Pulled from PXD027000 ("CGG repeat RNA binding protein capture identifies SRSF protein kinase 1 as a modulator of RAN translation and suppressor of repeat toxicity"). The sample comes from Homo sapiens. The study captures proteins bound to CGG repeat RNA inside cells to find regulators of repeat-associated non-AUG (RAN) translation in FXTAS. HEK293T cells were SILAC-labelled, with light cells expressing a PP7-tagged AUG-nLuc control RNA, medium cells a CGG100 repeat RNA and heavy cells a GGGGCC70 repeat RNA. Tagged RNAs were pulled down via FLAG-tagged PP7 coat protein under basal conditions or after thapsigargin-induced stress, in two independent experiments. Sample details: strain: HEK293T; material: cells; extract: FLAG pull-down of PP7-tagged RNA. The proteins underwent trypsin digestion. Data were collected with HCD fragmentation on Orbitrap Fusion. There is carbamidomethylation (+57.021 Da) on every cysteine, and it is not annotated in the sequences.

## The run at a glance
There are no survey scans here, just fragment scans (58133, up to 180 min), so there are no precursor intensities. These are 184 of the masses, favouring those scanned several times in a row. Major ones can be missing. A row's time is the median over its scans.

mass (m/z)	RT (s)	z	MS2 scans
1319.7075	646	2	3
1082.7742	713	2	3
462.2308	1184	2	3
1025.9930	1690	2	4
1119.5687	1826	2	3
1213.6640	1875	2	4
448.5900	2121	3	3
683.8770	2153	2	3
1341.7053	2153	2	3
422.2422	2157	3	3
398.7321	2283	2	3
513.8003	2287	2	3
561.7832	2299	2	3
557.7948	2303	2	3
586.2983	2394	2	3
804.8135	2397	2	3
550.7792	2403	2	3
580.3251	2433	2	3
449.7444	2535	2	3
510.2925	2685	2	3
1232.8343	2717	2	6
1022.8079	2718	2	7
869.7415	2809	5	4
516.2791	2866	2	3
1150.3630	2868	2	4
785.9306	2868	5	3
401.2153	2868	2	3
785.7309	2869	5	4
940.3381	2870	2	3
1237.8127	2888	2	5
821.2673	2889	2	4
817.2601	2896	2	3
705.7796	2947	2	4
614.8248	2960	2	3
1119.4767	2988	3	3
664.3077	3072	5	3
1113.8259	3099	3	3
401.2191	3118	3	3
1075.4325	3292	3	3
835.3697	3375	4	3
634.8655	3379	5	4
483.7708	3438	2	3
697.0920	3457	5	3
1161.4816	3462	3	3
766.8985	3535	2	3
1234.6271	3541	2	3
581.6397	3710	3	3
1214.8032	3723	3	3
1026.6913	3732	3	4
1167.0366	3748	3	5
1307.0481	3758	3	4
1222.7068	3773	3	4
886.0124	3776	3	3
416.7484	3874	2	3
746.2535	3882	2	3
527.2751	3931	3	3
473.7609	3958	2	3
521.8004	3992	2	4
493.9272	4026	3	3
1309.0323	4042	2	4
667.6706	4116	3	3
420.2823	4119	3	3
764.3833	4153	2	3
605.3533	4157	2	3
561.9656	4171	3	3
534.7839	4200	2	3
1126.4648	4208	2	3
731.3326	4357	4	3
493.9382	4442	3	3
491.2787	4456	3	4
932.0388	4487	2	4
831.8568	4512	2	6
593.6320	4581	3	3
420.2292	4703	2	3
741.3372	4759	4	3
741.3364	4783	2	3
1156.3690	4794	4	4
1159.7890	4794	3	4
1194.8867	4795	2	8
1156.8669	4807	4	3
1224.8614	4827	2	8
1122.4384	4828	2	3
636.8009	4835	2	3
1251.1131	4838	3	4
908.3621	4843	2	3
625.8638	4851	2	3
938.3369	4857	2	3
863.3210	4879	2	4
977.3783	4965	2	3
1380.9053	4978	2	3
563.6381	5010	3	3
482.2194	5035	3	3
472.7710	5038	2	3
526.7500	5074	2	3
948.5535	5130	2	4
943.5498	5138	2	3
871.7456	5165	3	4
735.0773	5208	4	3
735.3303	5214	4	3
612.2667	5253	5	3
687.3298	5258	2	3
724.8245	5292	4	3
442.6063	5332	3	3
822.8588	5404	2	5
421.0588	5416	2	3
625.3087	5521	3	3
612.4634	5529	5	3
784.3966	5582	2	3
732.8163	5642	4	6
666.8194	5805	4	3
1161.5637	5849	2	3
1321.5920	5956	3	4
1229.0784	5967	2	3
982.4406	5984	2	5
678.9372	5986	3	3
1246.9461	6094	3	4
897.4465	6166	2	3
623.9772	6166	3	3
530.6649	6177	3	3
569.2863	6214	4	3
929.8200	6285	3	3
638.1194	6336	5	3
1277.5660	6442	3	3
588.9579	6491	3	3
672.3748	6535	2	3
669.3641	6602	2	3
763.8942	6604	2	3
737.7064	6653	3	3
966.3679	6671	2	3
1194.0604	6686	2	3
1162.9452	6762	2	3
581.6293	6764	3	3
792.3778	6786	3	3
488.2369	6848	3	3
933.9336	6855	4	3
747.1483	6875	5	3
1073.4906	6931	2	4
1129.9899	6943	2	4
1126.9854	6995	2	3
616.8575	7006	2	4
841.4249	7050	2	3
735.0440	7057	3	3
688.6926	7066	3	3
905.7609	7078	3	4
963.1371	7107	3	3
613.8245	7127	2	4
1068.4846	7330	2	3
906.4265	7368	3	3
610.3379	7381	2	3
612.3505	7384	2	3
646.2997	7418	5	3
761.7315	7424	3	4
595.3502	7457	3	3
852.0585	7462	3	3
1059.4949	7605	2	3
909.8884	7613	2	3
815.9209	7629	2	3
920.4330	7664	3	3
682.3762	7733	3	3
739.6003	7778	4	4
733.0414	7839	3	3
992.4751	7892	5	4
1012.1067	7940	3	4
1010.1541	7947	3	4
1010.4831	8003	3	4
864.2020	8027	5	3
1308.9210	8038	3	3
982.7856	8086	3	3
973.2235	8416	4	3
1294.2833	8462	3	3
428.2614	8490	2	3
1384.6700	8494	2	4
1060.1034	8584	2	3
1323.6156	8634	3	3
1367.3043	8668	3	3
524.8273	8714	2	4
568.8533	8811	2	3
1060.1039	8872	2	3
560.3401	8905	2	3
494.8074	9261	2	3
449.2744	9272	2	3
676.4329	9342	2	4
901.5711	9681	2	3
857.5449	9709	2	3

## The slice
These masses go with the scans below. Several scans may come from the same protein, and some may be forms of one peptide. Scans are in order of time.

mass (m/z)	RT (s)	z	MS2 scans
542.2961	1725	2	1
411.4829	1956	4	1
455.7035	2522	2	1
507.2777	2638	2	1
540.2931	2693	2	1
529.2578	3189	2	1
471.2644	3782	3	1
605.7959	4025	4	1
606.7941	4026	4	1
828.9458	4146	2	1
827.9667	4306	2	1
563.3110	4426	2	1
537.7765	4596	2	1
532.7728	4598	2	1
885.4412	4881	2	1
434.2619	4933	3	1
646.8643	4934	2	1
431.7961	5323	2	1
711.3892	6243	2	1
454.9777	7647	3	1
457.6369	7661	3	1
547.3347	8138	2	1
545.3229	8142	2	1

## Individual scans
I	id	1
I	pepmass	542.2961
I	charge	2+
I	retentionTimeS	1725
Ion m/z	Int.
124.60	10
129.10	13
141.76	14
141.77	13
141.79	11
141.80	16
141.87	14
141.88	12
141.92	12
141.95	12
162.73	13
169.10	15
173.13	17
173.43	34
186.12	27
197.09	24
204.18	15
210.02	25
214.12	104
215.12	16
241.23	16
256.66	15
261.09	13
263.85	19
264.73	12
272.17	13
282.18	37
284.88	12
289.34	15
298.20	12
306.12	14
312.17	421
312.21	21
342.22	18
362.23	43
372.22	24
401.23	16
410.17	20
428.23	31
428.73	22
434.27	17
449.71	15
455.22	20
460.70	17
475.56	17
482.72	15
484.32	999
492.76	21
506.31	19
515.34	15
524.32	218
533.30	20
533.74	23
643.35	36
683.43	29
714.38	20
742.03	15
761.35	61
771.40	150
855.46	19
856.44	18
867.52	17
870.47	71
Ranked matches:
#1 VNVGAGSHPNK[Label:2H(4)]: 99%
Protein: Filamin-A (FLNA, P21333)
Ion assignments: 362.23 y3 +PNK[Label:2H(4)], 643.35 y6 +GSH, 714.38 y7 +A, 771.40 y8 +G, 870.47 y9 +V, 492.76 y10^2 +N, 214.12 b2 +VN, 197.09 b2-17, 186.12 a2, 533.30 parent-18^2

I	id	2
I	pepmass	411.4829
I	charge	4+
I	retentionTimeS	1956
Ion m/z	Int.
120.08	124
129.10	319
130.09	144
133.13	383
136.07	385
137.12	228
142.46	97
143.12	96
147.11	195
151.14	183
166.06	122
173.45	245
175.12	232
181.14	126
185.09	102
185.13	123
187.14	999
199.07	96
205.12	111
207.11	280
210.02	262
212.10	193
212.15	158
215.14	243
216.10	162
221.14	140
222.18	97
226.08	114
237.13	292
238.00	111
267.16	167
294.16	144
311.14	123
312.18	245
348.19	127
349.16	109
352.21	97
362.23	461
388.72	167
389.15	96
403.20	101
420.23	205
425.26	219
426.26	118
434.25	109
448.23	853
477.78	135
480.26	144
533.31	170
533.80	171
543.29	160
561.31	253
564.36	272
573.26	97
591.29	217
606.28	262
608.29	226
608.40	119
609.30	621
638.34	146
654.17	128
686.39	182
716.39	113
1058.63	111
Ranked matches:
#1 VHGPGIQSGTTNK[Label:2H(4)]PNK[Label:2H(4)]: 99%
Protein: Filamin-A (FLNA, P21333)
Ion assignments: 151.14 y1 +K[Label:2H(4)], 362.23 y3 +PN, 608.40 y5 +NK[Label:2H(4)], 477.78 y9^2, 237.13 b2 +VH, 294.16 b3 +G, 448.23 b5 +PG, 561.31 b6 +I, 133.13 y1-18, 420.23 a5, 212.10 int. GPG, 349.16 int. HGPG

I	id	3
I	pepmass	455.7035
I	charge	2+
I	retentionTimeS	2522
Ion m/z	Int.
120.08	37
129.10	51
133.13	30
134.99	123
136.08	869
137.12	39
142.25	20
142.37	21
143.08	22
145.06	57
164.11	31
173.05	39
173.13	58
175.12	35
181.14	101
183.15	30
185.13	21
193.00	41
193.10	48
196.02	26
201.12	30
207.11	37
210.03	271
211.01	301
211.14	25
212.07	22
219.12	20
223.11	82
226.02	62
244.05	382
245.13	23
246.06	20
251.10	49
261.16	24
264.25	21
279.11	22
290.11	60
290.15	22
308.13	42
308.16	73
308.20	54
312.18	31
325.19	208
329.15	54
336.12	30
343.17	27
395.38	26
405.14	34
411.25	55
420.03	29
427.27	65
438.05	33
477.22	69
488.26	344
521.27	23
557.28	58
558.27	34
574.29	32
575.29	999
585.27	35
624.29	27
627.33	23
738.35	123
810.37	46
Ranked matches:
#1 DGYSYGSR[Label:13C(6)]: 99%
Protein: Serine/arginine-rich splicing factor 6 (SRSF6, Q13247)
Ion assignments: 181.14 y1 +R[Label:13C(6)], 325.19 y3 +GS, 488.26 y4 +Y, 575.29 y5 +S, 738.35 y6 +Y, 173.05 b2 +DG, 336.12 b3 +Y, 164.11 y1-17, 308.16 y3-17, 557.28 y5-18, 558.27 y5-17, 405.14 b4-18, 145.06 a2, 308.13 a3, 223.11 int. YS-28, 251.10 int. YS, 136.08 Y immonium

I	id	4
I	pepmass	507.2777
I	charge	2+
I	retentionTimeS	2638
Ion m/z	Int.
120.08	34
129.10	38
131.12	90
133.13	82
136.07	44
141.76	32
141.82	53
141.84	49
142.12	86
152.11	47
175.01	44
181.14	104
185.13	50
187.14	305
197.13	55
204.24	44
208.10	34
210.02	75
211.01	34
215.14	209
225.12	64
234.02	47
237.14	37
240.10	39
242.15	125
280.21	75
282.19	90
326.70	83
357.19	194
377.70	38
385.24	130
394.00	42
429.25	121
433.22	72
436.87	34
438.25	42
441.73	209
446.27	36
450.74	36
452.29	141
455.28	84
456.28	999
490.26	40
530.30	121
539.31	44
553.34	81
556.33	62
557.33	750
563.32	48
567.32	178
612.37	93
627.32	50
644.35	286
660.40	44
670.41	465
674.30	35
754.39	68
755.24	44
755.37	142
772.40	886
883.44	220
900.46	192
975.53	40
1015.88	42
Ranked matches:
#1 IQQNTFTR[Label:13C(6)]: 99%
Protein: Filamin-A (FLNA, P21333) (or a close relative)
Ion assignments: 181.14 y1 +R[Label:13C(6)], 282.19 y2 +T, 429.25 y3 +F, 530.30 y4 +T, 644.35 y5 +N, 772.40 y6 +Q, 900.46 y7 +Q, 242.15 b2 +IQ, 627.32 y5-17, 754.39 y6-18, 755.37 y6-17, 377.70 y6-18^2, 883.44 y7-17, 441.73 y7-18^2, 225.12 b2-17, 120.08 F immonium

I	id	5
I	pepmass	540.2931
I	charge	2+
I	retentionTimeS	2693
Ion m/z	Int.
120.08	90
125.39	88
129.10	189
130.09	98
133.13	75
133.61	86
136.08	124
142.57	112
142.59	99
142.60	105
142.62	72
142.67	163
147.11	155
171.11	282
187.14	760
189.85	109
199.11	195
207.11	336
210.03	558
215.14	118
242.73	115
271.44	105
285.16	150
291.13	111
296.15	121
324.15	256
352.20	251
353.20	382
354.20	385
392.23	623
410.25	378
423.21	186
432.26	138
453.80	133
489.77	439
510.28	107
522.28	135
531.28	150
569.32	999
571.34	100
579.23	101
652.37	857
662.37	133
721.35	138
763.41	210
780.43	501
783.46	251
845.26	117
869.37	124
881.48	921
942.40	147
Ranked matches:
#1 TPTQLEGATR[Label:13C(6)]: 99%
Protein: Metastasis-associated protein MTA2 (MTA2, O94776)
Ion assignments: 410.25 y4, 652.37 y6 +LE, 780.43 y7 +Q, 881.48 y8 +T, 489.77 y9^2 +P, 199.11 b2 +TP, 392.23 y4-18, 763.41 y7-17, 171.11 a2

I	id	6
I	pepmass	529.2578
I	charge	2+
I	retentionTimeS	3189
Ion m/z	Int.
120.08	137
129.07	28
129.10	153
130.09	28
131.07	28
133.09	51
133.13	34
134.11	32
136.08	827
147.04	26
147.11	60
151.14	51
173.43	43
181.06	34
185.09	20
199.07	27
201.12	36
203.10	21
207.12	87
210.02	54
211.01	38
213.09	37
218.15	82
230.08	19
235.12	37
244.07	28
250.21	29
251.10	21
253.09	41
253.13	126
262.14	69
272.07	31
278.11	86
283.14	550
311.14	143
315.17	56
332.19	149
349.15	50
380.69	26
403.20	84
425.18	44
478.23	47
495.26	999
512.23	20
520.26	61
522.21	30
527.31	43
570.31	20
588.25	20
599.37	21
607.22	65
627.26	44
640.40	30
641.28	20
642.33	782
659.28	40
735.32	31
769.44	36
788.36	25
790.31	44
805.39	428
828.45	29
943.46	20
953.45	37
Ranked matches:
#1 NDNDTFTVK[Label:2H(4)]: 65%
Protein: Filamin-A (FLNA, P21333) (or a close relative), if the peptide is right
Ion assignments: 151.14 y1 +K[Label:2H(4)], 250.21 y2 +V, 599.37 y5 +TFT, 943.46 y8 +DND, 230.08 b2 +ND, 133.13 y1-18, 134.11 y1-17, 120.08 F immonium

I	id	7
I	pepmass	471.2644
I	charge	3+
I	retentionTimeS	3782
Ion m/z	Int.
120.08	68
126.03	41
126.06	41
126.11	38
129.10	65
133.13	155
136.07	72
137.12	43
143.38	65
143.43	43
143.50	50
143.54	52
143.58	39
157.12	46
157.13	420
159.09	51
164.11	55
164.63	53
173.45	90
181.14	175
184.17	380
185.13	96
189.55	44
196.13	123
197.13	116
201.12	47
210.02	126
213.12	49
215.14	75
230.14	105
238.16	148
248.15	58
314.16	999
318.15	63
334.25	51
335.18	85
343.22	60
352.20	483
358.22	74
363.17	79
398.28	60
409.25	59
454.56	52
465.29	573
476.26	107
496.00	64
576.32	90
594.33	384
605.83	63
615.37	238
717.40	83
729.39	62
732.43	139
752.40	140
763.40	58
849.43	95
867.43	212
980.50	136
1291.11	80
Ranked matches:
#1 ALDK[Label:2H(4)]LDGTEINGR[Label:13C(6)]: 99%
Protein: Serine/arginine-rich splicing factor 6 (SRSF6, Q13247)
Ion assignments: 181.14 y1 +R[Label:13C(6)], 238.16 y2 +G, 352.20 y3 +N, 465.29 y4 +I, 594.33 y5 +E, 752.40 y7 +GT, 867.43 y8 +D, 980.50 y9 +L, 185.13 b2 +AL, 717.40 b7, 164.11 y1-17, 335.18 y3-17, 576.32 y5-18, 849.43 y8-18, 605.83 y11-17^2, 157.13 a2, 248.15 int. DK[Label:2H(4)], 476.26 int. DK[Label:2H(4)]LD

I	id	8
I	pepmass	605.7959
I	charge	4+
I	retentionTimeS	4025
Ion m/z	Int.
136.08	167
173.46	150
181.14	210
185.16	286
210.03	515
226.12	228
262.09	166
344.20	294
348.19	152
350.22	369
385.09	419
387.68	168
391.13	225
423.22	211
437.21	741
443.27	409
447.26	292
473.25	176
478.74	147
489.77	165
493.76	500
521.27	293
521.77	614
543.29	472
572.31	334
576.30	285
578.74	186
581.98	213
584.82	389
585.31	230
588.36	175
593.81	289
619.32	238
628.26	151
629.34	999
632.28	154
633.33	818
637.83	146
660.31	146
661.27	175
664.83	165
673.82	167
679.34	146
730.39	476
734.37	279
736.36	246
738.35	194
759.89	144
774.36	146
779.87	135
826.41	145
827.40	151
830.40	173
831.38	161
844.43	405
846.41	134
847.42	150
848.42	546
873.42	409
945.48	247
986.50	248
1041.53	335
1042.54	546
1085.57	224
Ranked matches:
#1 VLHEAEGHIVTCETNTGEVYR[Label:13C(6)]: 99%
Protein: Small nuclear ribonucleoprotein Sm D3 (SNRPD3, P62318)
Ion assignments: 181.14 y1 +R[Label:13C(6)], 344.20 y2 +Y, 443.27 y3 +V, 572.31 y4 +E, 629.34 y5 +G, 730.39 y6 +T, 844.43 y7 +N, 945.48 y8 +T, 473.25 y8^2, 774.36 y13^2, 350.22 b3 +VLH, 679.34 b6 +EAE, 736.36 b7 +G, 873.42 b8 +H, 437.21 b8^2, 986.50 b9 +I, 493.76 b9^2, 1085.57 b10 +V, 543.29 b10^2, 593.81 b11^2 +T, 673.82 b12^2 +C, 738.35 b13^2 +E, 826.41 y7-18, 827.40 y7-17, 584.82 b11-18^2, 664.83 b12-18^2, 779.87 b14-18^2, 185.16 a2, 262.09 int. TC, 391.13 int. TCE, 136.08 Y immonium

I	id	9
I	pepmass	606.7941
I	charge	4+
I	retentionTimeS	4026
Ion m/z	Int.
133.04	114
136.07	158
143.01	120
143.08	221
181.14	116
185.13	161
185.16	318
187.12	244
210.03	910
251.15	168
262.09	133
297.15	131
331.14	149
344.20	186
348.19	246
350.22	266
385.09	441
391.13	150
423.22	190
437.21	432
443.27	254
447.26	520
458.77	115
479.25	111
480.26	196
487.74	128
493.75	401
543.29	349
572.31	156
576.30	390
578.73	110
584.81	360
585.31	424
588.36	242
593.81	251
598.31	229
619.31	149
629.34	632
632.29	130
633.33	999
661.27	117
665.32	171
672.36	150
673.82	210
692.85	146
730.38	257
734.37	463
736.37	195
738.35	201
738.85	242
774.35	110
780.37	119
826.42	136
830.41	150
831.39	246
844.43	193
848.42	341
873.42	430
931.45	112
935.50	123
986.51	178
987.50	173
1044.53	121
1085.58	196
Against scan 8, this peptide measures about 3.99 Da heavier. The peaks in common include scan 8's b8, b8^2, b9, b9^2, b10, b10^2, b11^2 and b13^2. Shifted by that mass: that scan's y1 to 185.13, y2 to 348.19, y3 to 447.26, y4 to 576.30, y5 to 633.33.
Ranked matches:
#1 VLHEAEGHIVTCETNTGEVYR[Label:13C(6)15N(4)]: 99%
Protein: Small nuclear ribonucleoprotein Sm D3 (SNRPD3, P62318)
Ion assignments: 185.13 y1 +R[Label:13C(6)15N(4)], 348.19 y2 +Y, 447.26 y3 +V, 576.30 y4 +E, 633.33 y5 +G, 734.37 y6 +T, 848.42 y7 +N, 350.22 b3 +VLH, 736.37 b7, 873.42 b8 +H, 437.21 b8^2, 986.51 b9 +I, 493.75 b9^2, 1085.58 b10 +V, 543.29 b10^2, 593.81 b11^2 +T, 738.35 b13^2 +CE, 830.41 y7-18, 831.39 y7-17, 931.45 y8-18, 584.81 b11-18^2, 185.16 a2, 251.15 int. LH, 262.09 int. TC, 391.13 int. TCE, 133.04 C(cam) immonium, 136.07 Y immonium, 738.85 b13^2 M+1

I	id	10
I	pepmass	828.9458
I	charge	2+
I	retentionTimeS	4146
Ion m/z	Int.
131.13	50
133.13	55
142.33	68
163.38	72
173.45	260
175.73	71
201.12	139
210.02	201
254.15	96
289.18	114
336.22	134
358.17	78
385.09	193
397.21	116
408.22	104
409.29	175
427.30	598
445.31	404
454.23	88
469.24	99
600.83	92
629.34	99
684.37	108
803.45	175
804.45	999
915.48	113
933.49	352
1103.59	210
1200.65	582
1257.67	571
Ranked matches:
#1 VTAQGPGLEPSGNIANK[Label:2H(4)]: 90%
Protein: Filamin-A (FLNA, P21333)
Ion assignments: 336.22 y3 +ANK[Label:2H(4)], 804.45 y8, 933.49 y9 +E, 1103.59 y11 +GL, 1200.65 y12 +P, 600.83 y12^2, 1257.67 y13 +G, 629.34 y13^2, 201.12 b2 +VT, 133.13 y1-18, 915.48 y9-18, 684.37 y14-18^2, 254.15 b3-18, 358.17 int. TAQG, 397.21 int. PGLE, 469.24 int. PSGNI

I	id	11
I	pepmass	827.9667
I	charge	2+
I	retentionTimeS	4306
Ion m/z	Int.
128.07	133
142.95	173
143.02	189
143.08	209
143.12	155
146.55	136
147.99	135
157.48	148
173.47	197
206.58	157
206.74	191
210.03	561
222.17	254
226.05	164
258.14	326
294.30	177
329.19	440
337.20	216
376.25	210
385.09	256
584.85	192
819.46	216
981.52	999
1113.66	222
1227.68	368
Ranked matches:
#1 TGVAVNK[Label:2H(4)]PAEFTVDAK[Label:2H(4)]: 90%
Protein: Filamin-A (FLNA, P21333)
Ion assignments: 222.17 y2 +AK[Label:2H(4)], 337.20 y3 +D, 981.52 y9, 1113.66 y10 +K[Label:2H(4)], 1227.68 y11 +N, 258.14 b3 +TGV, 329.19 b4 +A, 819.46 parent-17^2

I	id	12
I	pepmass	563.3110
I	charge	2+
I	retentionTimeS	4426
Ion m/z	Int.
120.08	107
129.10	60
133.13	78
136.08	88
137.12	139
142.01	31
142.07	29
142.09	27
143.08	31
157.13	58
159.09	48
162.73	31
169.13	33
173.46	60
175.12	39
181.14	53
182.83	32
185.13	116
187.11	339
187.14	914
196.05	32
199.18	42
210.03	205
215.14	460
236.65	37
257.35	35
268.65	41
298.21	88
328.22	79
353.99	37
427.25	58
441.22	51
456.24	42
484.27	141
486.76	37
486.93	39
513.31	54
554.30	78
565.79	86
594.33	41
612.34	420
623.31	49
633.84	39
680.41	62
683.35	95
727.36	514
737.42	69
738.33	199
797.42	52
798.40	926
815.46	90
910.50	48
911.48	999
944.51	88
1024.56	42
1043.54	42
Ranked matches:
#1 TLLADQGEIR[Label:13C(6)15N(4)]: 99%
Protein: Metastasis-associated protein MTA2 (MTA2, O94776)
Ion assignments: 185.13 y1 +R[Label:13C(6)15N(4)], 298.21 y2 +I, 427.25 y3 +E, 484.27 y4 +G, 612.34 y5 +Q, 727.36 y6 +D, 798.40 y7 +A, 911.48 y8 +L, 456.24 y8^2, 1024.56 y9 +L, 215.14 b2 +TL, 328.22 b3 +L, 594.33 y5-18, 187.14 a2, 554.30 parent-18^2

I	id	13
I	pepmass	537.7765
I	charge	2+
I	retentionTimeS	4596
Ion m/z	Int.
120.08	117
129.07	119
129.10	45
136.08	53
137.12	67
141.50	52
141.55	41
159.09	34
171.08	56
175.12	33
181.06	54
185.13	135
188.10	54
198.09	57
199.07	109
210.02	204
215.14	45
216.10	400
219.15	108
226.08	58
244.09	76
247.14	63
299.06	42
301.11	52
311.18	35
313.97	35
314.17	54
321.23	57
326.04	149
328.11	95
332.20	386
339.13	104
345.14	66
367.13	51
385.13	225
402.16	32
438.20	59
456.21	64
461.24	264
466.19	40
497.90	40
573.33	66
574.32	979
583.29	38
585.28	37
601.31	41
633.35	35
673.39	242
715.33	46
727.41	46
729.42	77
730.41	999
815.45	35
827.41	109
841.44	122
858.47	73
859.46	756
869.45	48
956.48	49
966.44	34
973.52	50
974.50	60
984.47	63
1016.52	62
Ranked matches:
#1 TNEGVIEFR[Label:13C(6)15N(4)]: 99%
Protein: Serine/arginine-rich splicing factor 6 (SRSF6, Q13247)
Ion assignments: 185.13 y1 +R[Label:13C(6)15N(4)], 332.20 y2 +F, 461.24 y3 +E, 574.32 y4 +I, 673.39 y5 +V, 730.41 y6 +G, 859.46 y7 +E, 216.10 b2 +TN, 345.14 b3 +E, 402.16 b4 +G, 841.44 y7-18, 198.09 b2-18, 199.07 b2-17, 328.11 b3-17, 385.13 b4-17, 188.10 a2, 226.08 int. NE-18, 244.09 int. NE, 301.11 int. NEG, 120.08 F immonium

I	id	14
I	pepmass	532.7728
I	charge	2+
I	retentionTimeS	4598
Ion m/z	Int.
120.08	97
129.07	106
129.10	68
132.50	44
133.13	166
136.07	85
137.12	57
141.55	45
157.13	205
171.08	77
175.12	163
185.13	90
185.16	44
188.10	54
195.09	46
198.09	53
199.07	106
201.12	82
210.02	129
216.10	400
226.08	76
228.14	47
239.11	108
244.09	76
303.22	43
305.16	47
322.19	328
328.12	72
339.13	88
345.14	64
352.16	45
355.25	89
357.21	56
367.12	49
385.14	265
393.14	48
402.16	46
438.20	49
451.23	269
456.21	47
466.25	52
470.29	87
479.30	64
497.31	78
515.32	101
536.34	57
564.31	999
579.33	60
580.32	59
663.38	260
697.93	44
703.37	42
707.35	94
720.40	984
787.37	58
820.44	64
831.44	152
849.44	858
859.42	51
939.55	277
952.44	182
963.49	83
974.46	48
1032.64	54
Compared with scan 13, the neutral mass is about 10.01 Da lighter. Shared peaks include scan 13's b2, b3 and b4. Moved by the same mass: scan 13's y1 to 175.12, y2 to 322.19, y3 to 451.23, y4 to 564.31, y5 to 663.38.
Ranked matches:
#1 TNEGVIEFR: 99%
Protein: Serine/arginine-rich splicing factor 6 (SRSF6, Q13247)
Ion assignments: 175.12 y1 +R, 322.19 y2 +F, 451.23 y3 +E, 564.31 y4 +I, 663.38 y5 +V, 720.40 y6 +G, 849.44 y7 +E, 963.49 y8 +N, 216.10 b2 +TN, 345.14 b3 +E, 402.16 b4 +G, 305.16 y2-17, 703.37 y6-17, 831.44 y7-18, 198.09 b2-18, 199.07 b2-17, 328.12 b3-17, 385.14 b4-17, 188.10 a2, 226.08 int. NE-18, 244.09 int. NE, 120.08 F immonium

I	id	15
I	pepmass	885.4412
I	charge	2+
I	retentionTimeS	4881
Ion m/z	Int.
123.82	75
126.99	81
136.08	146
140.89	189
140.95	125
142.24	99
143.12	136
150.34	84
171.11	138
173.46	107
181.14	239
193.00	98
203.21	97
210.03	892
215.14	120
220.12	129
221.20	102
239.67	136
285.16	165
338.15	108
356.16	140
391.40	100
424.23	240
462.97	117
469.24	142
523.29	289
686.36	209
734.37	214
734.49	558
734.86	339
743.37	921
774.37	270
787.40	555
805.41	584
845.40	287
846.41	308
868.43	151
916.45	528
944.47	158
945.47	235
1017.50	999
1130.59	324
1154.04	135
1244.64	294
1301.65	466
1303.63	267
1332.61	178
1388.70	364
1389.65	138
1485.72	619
Ranked matches:
#1 VANPSGNLTETYVQDR[Label:13C(6)]: 99%
Protein: Filamin-A (FLNA, P21333)
Ion assignments: 181.14 y1 +R[Label:13C(6)], 424.23 y3 +QD, 523.29 y4 +V, 686.36 y5 +Y, 787.40 y6 +T, 916.45 y7 +E, 1017.50 y8 +T, 1130.59 y9 +L, 1244.64 y10 +N, 1301.65 y11 +G, 1388.70 y12 +S, 1485.72 y13 +P, 743.37 y13^2, 171.11 b2 +VA, 285.16 b3 +N, 469.24 b5 +PS, 734.37 y13-18^2, 734.86 y13-17^2, 143.12 a2, 215.14 int. LT, 356.16 int. NPSG, 136.08 Y immonium

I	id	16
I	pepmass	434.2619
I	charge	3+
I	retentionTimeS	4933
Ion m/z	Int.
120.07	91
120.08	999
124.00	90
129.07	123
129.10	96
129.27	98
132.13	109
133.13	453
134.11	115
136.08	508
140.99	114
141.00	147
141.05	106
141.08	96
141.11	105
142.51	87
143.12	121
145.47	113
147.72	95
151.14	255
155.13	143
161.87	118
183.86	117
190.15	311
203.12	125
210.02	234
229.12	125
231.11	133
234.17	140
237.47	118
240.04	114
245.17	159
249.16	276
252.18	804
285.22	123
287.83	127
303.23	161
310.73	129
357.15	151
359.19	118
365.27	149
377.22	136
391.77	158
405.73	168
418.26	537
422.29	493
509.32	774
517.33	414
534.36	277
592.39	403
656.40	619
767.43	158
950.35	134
Ranked matches:
#1 GK[Label:2H(4)]LDVQFSGLTK[Label:2H(4)]: 99%
Protein: Filamin-A (FLNA, P21333)
Ion assignments: 151.14 y1 +K[Label:2H(4)], 252.18 y2 +T, 365.27 y3 +L, 422.29 y4 +G, 509.32 y5 +S, 656.40 y6 +F, 190.15 b2 +GK[Label:2H(4)], 303.23 b3 +L, 418.26 b4 +D, 517.33 b5 +V, 133.13 y1-18, 134.11 y1-17, 234.17 y2-18, 767.43 y7-17, 285.22 b3-18, 143.12 b3-18^2, 229.12 int. LD, 359.19 int. SGLT, 120.08 F immonium

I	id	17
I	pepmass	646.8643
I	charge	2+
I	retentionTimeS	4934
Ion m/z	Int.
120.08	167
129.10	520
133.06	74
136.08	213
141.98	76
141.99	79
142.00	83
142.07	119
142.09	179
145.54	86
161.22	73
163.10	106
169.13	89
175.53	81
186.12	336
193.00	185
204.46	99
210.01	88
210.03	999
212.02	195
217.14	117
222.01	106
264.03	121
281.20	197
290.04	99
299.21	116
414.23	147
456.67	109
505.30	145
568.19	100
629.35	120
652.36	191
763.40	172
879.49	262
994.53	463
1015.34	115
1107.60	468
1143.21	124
Ranked matches:
#1 GKLDVQFSGLTK: 90%
Protein: Filamin-A (FLNA, P21333)
Ion assignments: 505.30 y5, 652.36 y6 +F, 879.49 y8 +VQ, 1107.60 y10 +LD, 186.12 b2 +GK, 299.21 b3 +L, 414.23 b4 +D, 129.10 y1-18, 763.40 y7-17, 281.20 b3-18, 120.08 F immonium

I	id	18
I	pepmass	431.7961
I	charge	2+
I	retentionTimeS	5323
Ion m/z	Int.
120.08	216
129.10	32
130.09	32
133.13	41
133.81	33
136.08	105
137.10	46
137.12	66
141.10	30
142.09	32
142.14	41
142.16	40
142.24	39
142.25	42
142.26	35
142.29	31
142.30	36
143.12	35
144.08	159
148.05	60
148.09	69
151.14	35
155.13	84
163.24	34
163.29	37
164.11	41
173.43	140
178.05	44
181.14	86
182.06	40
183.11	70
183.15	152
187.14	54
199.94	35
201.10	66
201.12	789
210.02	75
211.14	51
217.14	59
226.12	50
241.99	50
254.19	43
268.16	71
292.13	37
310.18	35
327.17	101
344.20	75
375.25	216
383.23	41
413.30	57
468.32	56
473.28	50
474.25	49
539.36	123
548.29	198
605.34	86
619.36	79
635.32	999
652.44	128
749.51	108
Ranked matches:
#1 LPLATIVK[Label:13C(6)15N(2)]: 99%
Protein: Metastasis-associated protein MTA2 (MTA2, O94776)
Ion assignments: 155.13 y1 +K[Label:13C(6)15N(2)], 254.19 y2 +V, 468.32 y4 +TI, 539.36 y5 +A, 652.44 y6 +L, 749.51 y7 +P, 375.25 y7^2, 211.14 b2 +LP, 137.12 y1-18, 183.15 a2

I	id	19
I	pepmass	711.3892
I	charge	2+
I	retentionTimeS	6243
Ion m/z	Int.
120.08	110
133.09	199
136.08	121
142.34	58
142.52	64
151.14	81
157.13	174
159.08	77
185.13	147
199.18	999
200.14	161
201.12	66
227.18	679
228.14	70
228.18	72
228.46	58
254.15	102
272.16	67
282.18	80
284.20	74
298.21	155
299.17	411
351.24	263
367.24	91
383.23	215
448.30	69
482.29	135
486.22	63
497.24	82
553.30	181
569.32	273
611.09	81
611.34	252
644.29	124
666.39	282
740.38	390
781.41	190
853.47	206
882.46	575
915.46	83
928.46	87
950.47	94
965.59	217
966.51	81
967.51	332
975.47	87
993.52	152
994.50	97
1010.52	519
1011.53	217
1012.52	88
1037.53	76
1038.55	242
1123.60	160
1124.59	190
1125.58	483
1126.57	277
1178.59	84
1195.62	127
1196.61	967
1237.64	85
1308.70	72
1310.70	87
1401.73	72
Ranked matches:
#1 IANLQTDLSDGLR[Label:13C(6)]: 99%
Protein: Filamin-A (FLNA, P21333)
Ion assignments: 351.24 y3 +GLR[Label:13C(6)], 553.30 y5 +SD, 666.39 y6 +L, 781.41 y7 +D, 882.46 y8 +T, 1010.52 y9 +Q, 1123.60 y10 +L, 1237.64 y11 +N, 185.13 b2 +IA, 299.17 b3 +N, 157.13 a2

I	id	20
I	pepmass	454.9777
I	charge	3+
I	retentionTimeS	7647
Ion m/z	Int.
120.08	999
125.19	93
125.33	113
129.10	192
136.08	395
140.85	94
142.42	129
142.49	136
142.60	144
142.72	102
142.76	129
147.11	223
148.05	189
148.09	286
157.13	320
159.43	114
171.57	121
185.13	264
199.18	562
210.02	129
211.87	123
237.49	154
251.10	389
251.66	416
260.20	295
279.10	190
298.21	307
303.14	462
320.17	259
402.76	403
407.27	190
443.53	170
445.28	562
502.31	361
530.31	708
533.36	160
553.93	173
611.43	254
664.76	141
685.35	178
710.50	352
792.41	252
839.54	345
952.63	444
Ranked matches:
#1 LIALLEVLSQK[Label:2H(4)]K[Label:2H(4)]: 55%
Protein: Filamin-A (FLNA, P21333), if the peptide is right
Ion assignments: 611.43 y5, 710.50 y6 +V, 839.54 y7 +E, 952.63 y8 +L, 533.36 y9^2 +L, 298.21 b3 +LIA, 199.18 a2

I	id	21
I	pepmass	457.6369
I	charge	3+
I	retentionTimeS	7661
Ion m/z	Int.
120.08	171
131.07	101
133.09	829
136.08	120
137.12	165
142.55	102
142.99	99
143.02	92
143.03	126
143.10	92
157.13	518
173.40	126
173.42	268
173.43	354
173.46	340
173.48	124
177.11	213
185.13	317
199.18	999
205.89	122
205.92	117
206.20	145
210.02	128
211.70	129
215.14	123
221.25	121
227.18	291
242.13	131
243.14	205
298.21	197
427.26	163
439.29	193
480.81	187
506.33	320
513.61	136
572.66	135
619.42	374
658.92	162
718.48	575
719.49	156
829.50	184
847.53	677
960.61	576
Ranked matches:
#1 LIALLEVLSQK[Label:13C(6)15N(2)]K[Label:13C(6)15N(2)]: 99%
Protein: Filamin-A (FLNA, P21333)
Ion assignments: 506.33 y4, 619.42 y5 +L, 718.48 y6 +V, 847.53 y7 +E, 960.61 y8 +L, 480.81 y8^2, 227.18 b2 +LI, 298.21 b3 +A, 137.12 y1-18, 829.50 y7-18, 199.18 a2, 157.13 int. IA-28, 185.13 int. IA, 215.14 int. LE-28, 243.14 int. LE, 427.26 int. ALLE

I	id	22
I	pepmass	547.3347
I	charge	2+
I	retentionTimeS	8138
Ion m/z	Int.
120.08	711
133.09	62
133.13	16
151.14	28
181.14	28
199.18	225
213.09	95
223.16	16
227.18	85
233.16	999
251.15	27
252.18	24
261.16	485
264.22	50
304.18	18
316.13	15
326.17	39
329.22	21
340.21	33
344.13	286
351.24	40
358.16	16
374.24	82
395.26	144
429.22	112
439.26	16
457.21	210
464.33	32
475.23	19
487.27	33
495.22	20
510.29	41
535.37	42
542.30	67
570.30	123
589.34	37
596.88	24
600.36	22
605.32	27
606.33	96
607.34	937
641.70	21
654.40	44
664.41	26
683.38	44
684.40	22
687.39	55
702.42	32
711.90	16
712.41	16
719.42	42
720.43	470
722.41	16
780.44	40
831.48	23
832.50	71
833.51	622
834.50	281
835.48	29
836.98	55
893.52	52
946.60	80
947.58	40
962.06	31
Ranked matches:
#1 FLILPDMLK[Label:2H(4)]: 99%
Protein: Small nuclear ribonucleoprotein Sm D3 (SNRPD3, P62318)
Ion assignments: 151.14 y1 +K[Label:2H(4)], 264.22 y2 +L, 395.26 y3 +M, 510.29 y4 +D, 607.34 y5 +P, 304.18 y5^2, 720.43 y6 +L, 833.51 y7 +I, 946.60 y8 +L, 261.16 b2 +FL, 374.24 b3 +I, 133.13 y1-18, 589.34 y5-18, 702.42 y6-18, 233.16 a2, 199.18 int. LI-28, 213.09 int. PD, 227.18 int. LI, 326.17 int. LPD, 344.13 int. PDM, 457.21 int. LPDM, 120.08 F immonium

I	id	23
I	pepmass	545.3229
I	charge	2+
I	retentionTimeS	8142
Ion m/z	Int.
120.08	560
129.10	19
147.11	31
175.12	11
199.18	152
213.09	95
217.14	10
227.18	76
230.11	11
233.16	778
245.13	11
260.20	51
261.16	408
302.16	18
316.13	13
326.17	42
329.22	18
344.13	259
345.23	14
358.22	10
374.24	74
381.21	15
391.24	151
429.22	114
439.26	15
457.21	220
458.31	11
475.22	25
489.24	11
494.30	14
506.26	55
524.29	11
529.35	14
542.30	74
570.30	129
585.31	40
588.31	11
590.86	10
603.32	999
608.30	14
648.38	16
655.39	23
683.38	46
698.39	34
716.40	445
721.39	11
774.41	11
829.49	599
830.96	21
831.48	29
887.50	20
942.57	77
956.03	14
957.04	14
Relative to scan 22, the neutral mass is about 4.02 Da lighter. Recurring here: that scan's b2 and b3. Moved by the same mass: scan 22's y1 to 147.11, y2 to 260.20, y3 to 391.24, y4 to 506.26, y5 to 603.32.
Ranked matches:
#1 FLILPDMLK: 99%
Protein: Small nuclear ribonucleoprotein Sm D3 (SNRPD3, P62318)
Ion assignments: 147.11 y1 +K, 260.20 y2 +L, 391.24 y3 +M, 506.26 y4 +D, 603.32 y5 +P, 302.16 y5^2, 716.40 y6 +L, 829.49 y7 +I, 942.57 y8 +L, 261.16 b2 +FL, 374.24 b3 +I, 129.10 y1-18, 489.24 y4-17, 585.31 y5-18, 698.39 y6-18, 233.16 a2, 199.18 int. LI-28, 213.09 int. PD, 217.14 int. ML-28, 227.18 int. LI, 245.13 int. ML, 326.17 int. LPD, 344.13 int. PDM, 439.26 int. ILPD, 457.21 int. LPDM, 120.08 F immonium

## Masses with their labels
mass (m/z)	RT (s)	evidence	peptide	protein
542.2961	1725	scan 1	VNVGAGSHPNK[Label:2H(4)]	FLNA
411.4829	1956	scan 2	VHGPGIQSGTTNK[Label:2H(4)]PNK[Label:2H(4)]	FLNA
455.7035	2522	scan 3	DGYSYGSR[Label:13C(6)]	SRSF6
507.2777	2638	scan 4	IQQNTFTR[Label:13C(6)]	FLNA (or a close relative)
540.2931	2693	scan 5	TPTQLEGATR[Label:13C(6)]	MTA2
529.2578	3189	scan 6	NDNDTFTVK[Label:2H(4)] (uncertain)	FLNA (or a close relative), if the peptide is right
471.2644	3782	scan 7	ALDK[Label:2H(4)]LDGTEINGR[Label:13C(6)]	SRSF6
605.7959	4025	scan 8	VLHEAEGHIVTCETNTGEVYR[Label:13C(6)]	SNRPD3
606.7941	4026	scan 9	VLHEAEGHIVTCETNTGEVYR[Label:13C(6)15N(4)]	SNRPD3
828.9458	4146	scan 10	VTAQGPGLEPSGNIANK[Label:2H(4)]	FLNA
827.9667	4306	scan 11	TGVAVNK[Label:2H(4)]PAEFTVDAK[Label:2H(4)]	FLNA
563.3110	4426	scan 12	TLLADQGEIR[Label:13C(6)15N(4)]	MTA2
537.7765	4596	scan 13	TNEGVIEFR[Label:13C(6)15N(4)]	SRSF6
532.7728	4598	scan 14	TNEGVIEFR	SRSF6
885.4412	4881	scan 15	VANPSGNLTETYVQDR[Label:13C(6)]	FLNA
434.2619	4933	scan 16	GK[Label:2H(4)]LDVQFSGLTK[Label:2H(4)]	FLNA
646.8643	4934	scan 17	GKLDVQFSGLTK	FLNA
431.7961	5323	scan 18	LPLATIVK[Label:13C(6)15N(2)]	MTA2
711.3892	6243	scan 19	IANLQTDLSDGLR[Label:13C(6)]	FLNA
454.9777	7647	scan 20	LIALLEVLSQK[Label:2H(4)]K[Label:2H(4)] (uncertain)	FLNA, if the peptide is right
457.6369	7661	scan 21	LIALLEVLSQK[Label:13C(6)15N(2)]K[Label:13C(6)15N(2)]	FLNA
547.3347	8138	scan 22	FLILPDMLK[Label:2H(4)]	SNRPD3
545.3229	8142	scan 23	FLILPDMLK	SNRPD3

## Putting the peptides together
- Scans 1, 2, 4, 10, 11, 15, 16, 17, 19 and 21: 9 peptides of Filamin-A (FLNA, P21333). These scans cover residues 44-51, 64-88, 384-400, 685-700, 761-771, 905-916, 1297-1312 and 1360-1375 of its 2647 residues. 1 of the peptides could also come from a close relative. Scans 6 and 20 may belong here too.
- Scans 3, 7, 13 and 14: 3 peptides of Serine/arginine-rich splicing factor 6 (SRSF6, Q13247). These scans cover residues 78-85, 146-154 and 162-174 of its 344 residues.
- Scans 5, 12 and 18: 3 peptides of Metastasis-associated protein MTA2 (MTA2, O94776). These scans cover residues 139-148, 406-415 and 515-522 of its 668 residues.
- Scans 8, 9, 22 and 23: 2 peptides of Small nuclear ribonucleoprotein Sm D3 (SNRPD3, P62318). These scans cover residues 9-29 and 70-78 of its 126 residues.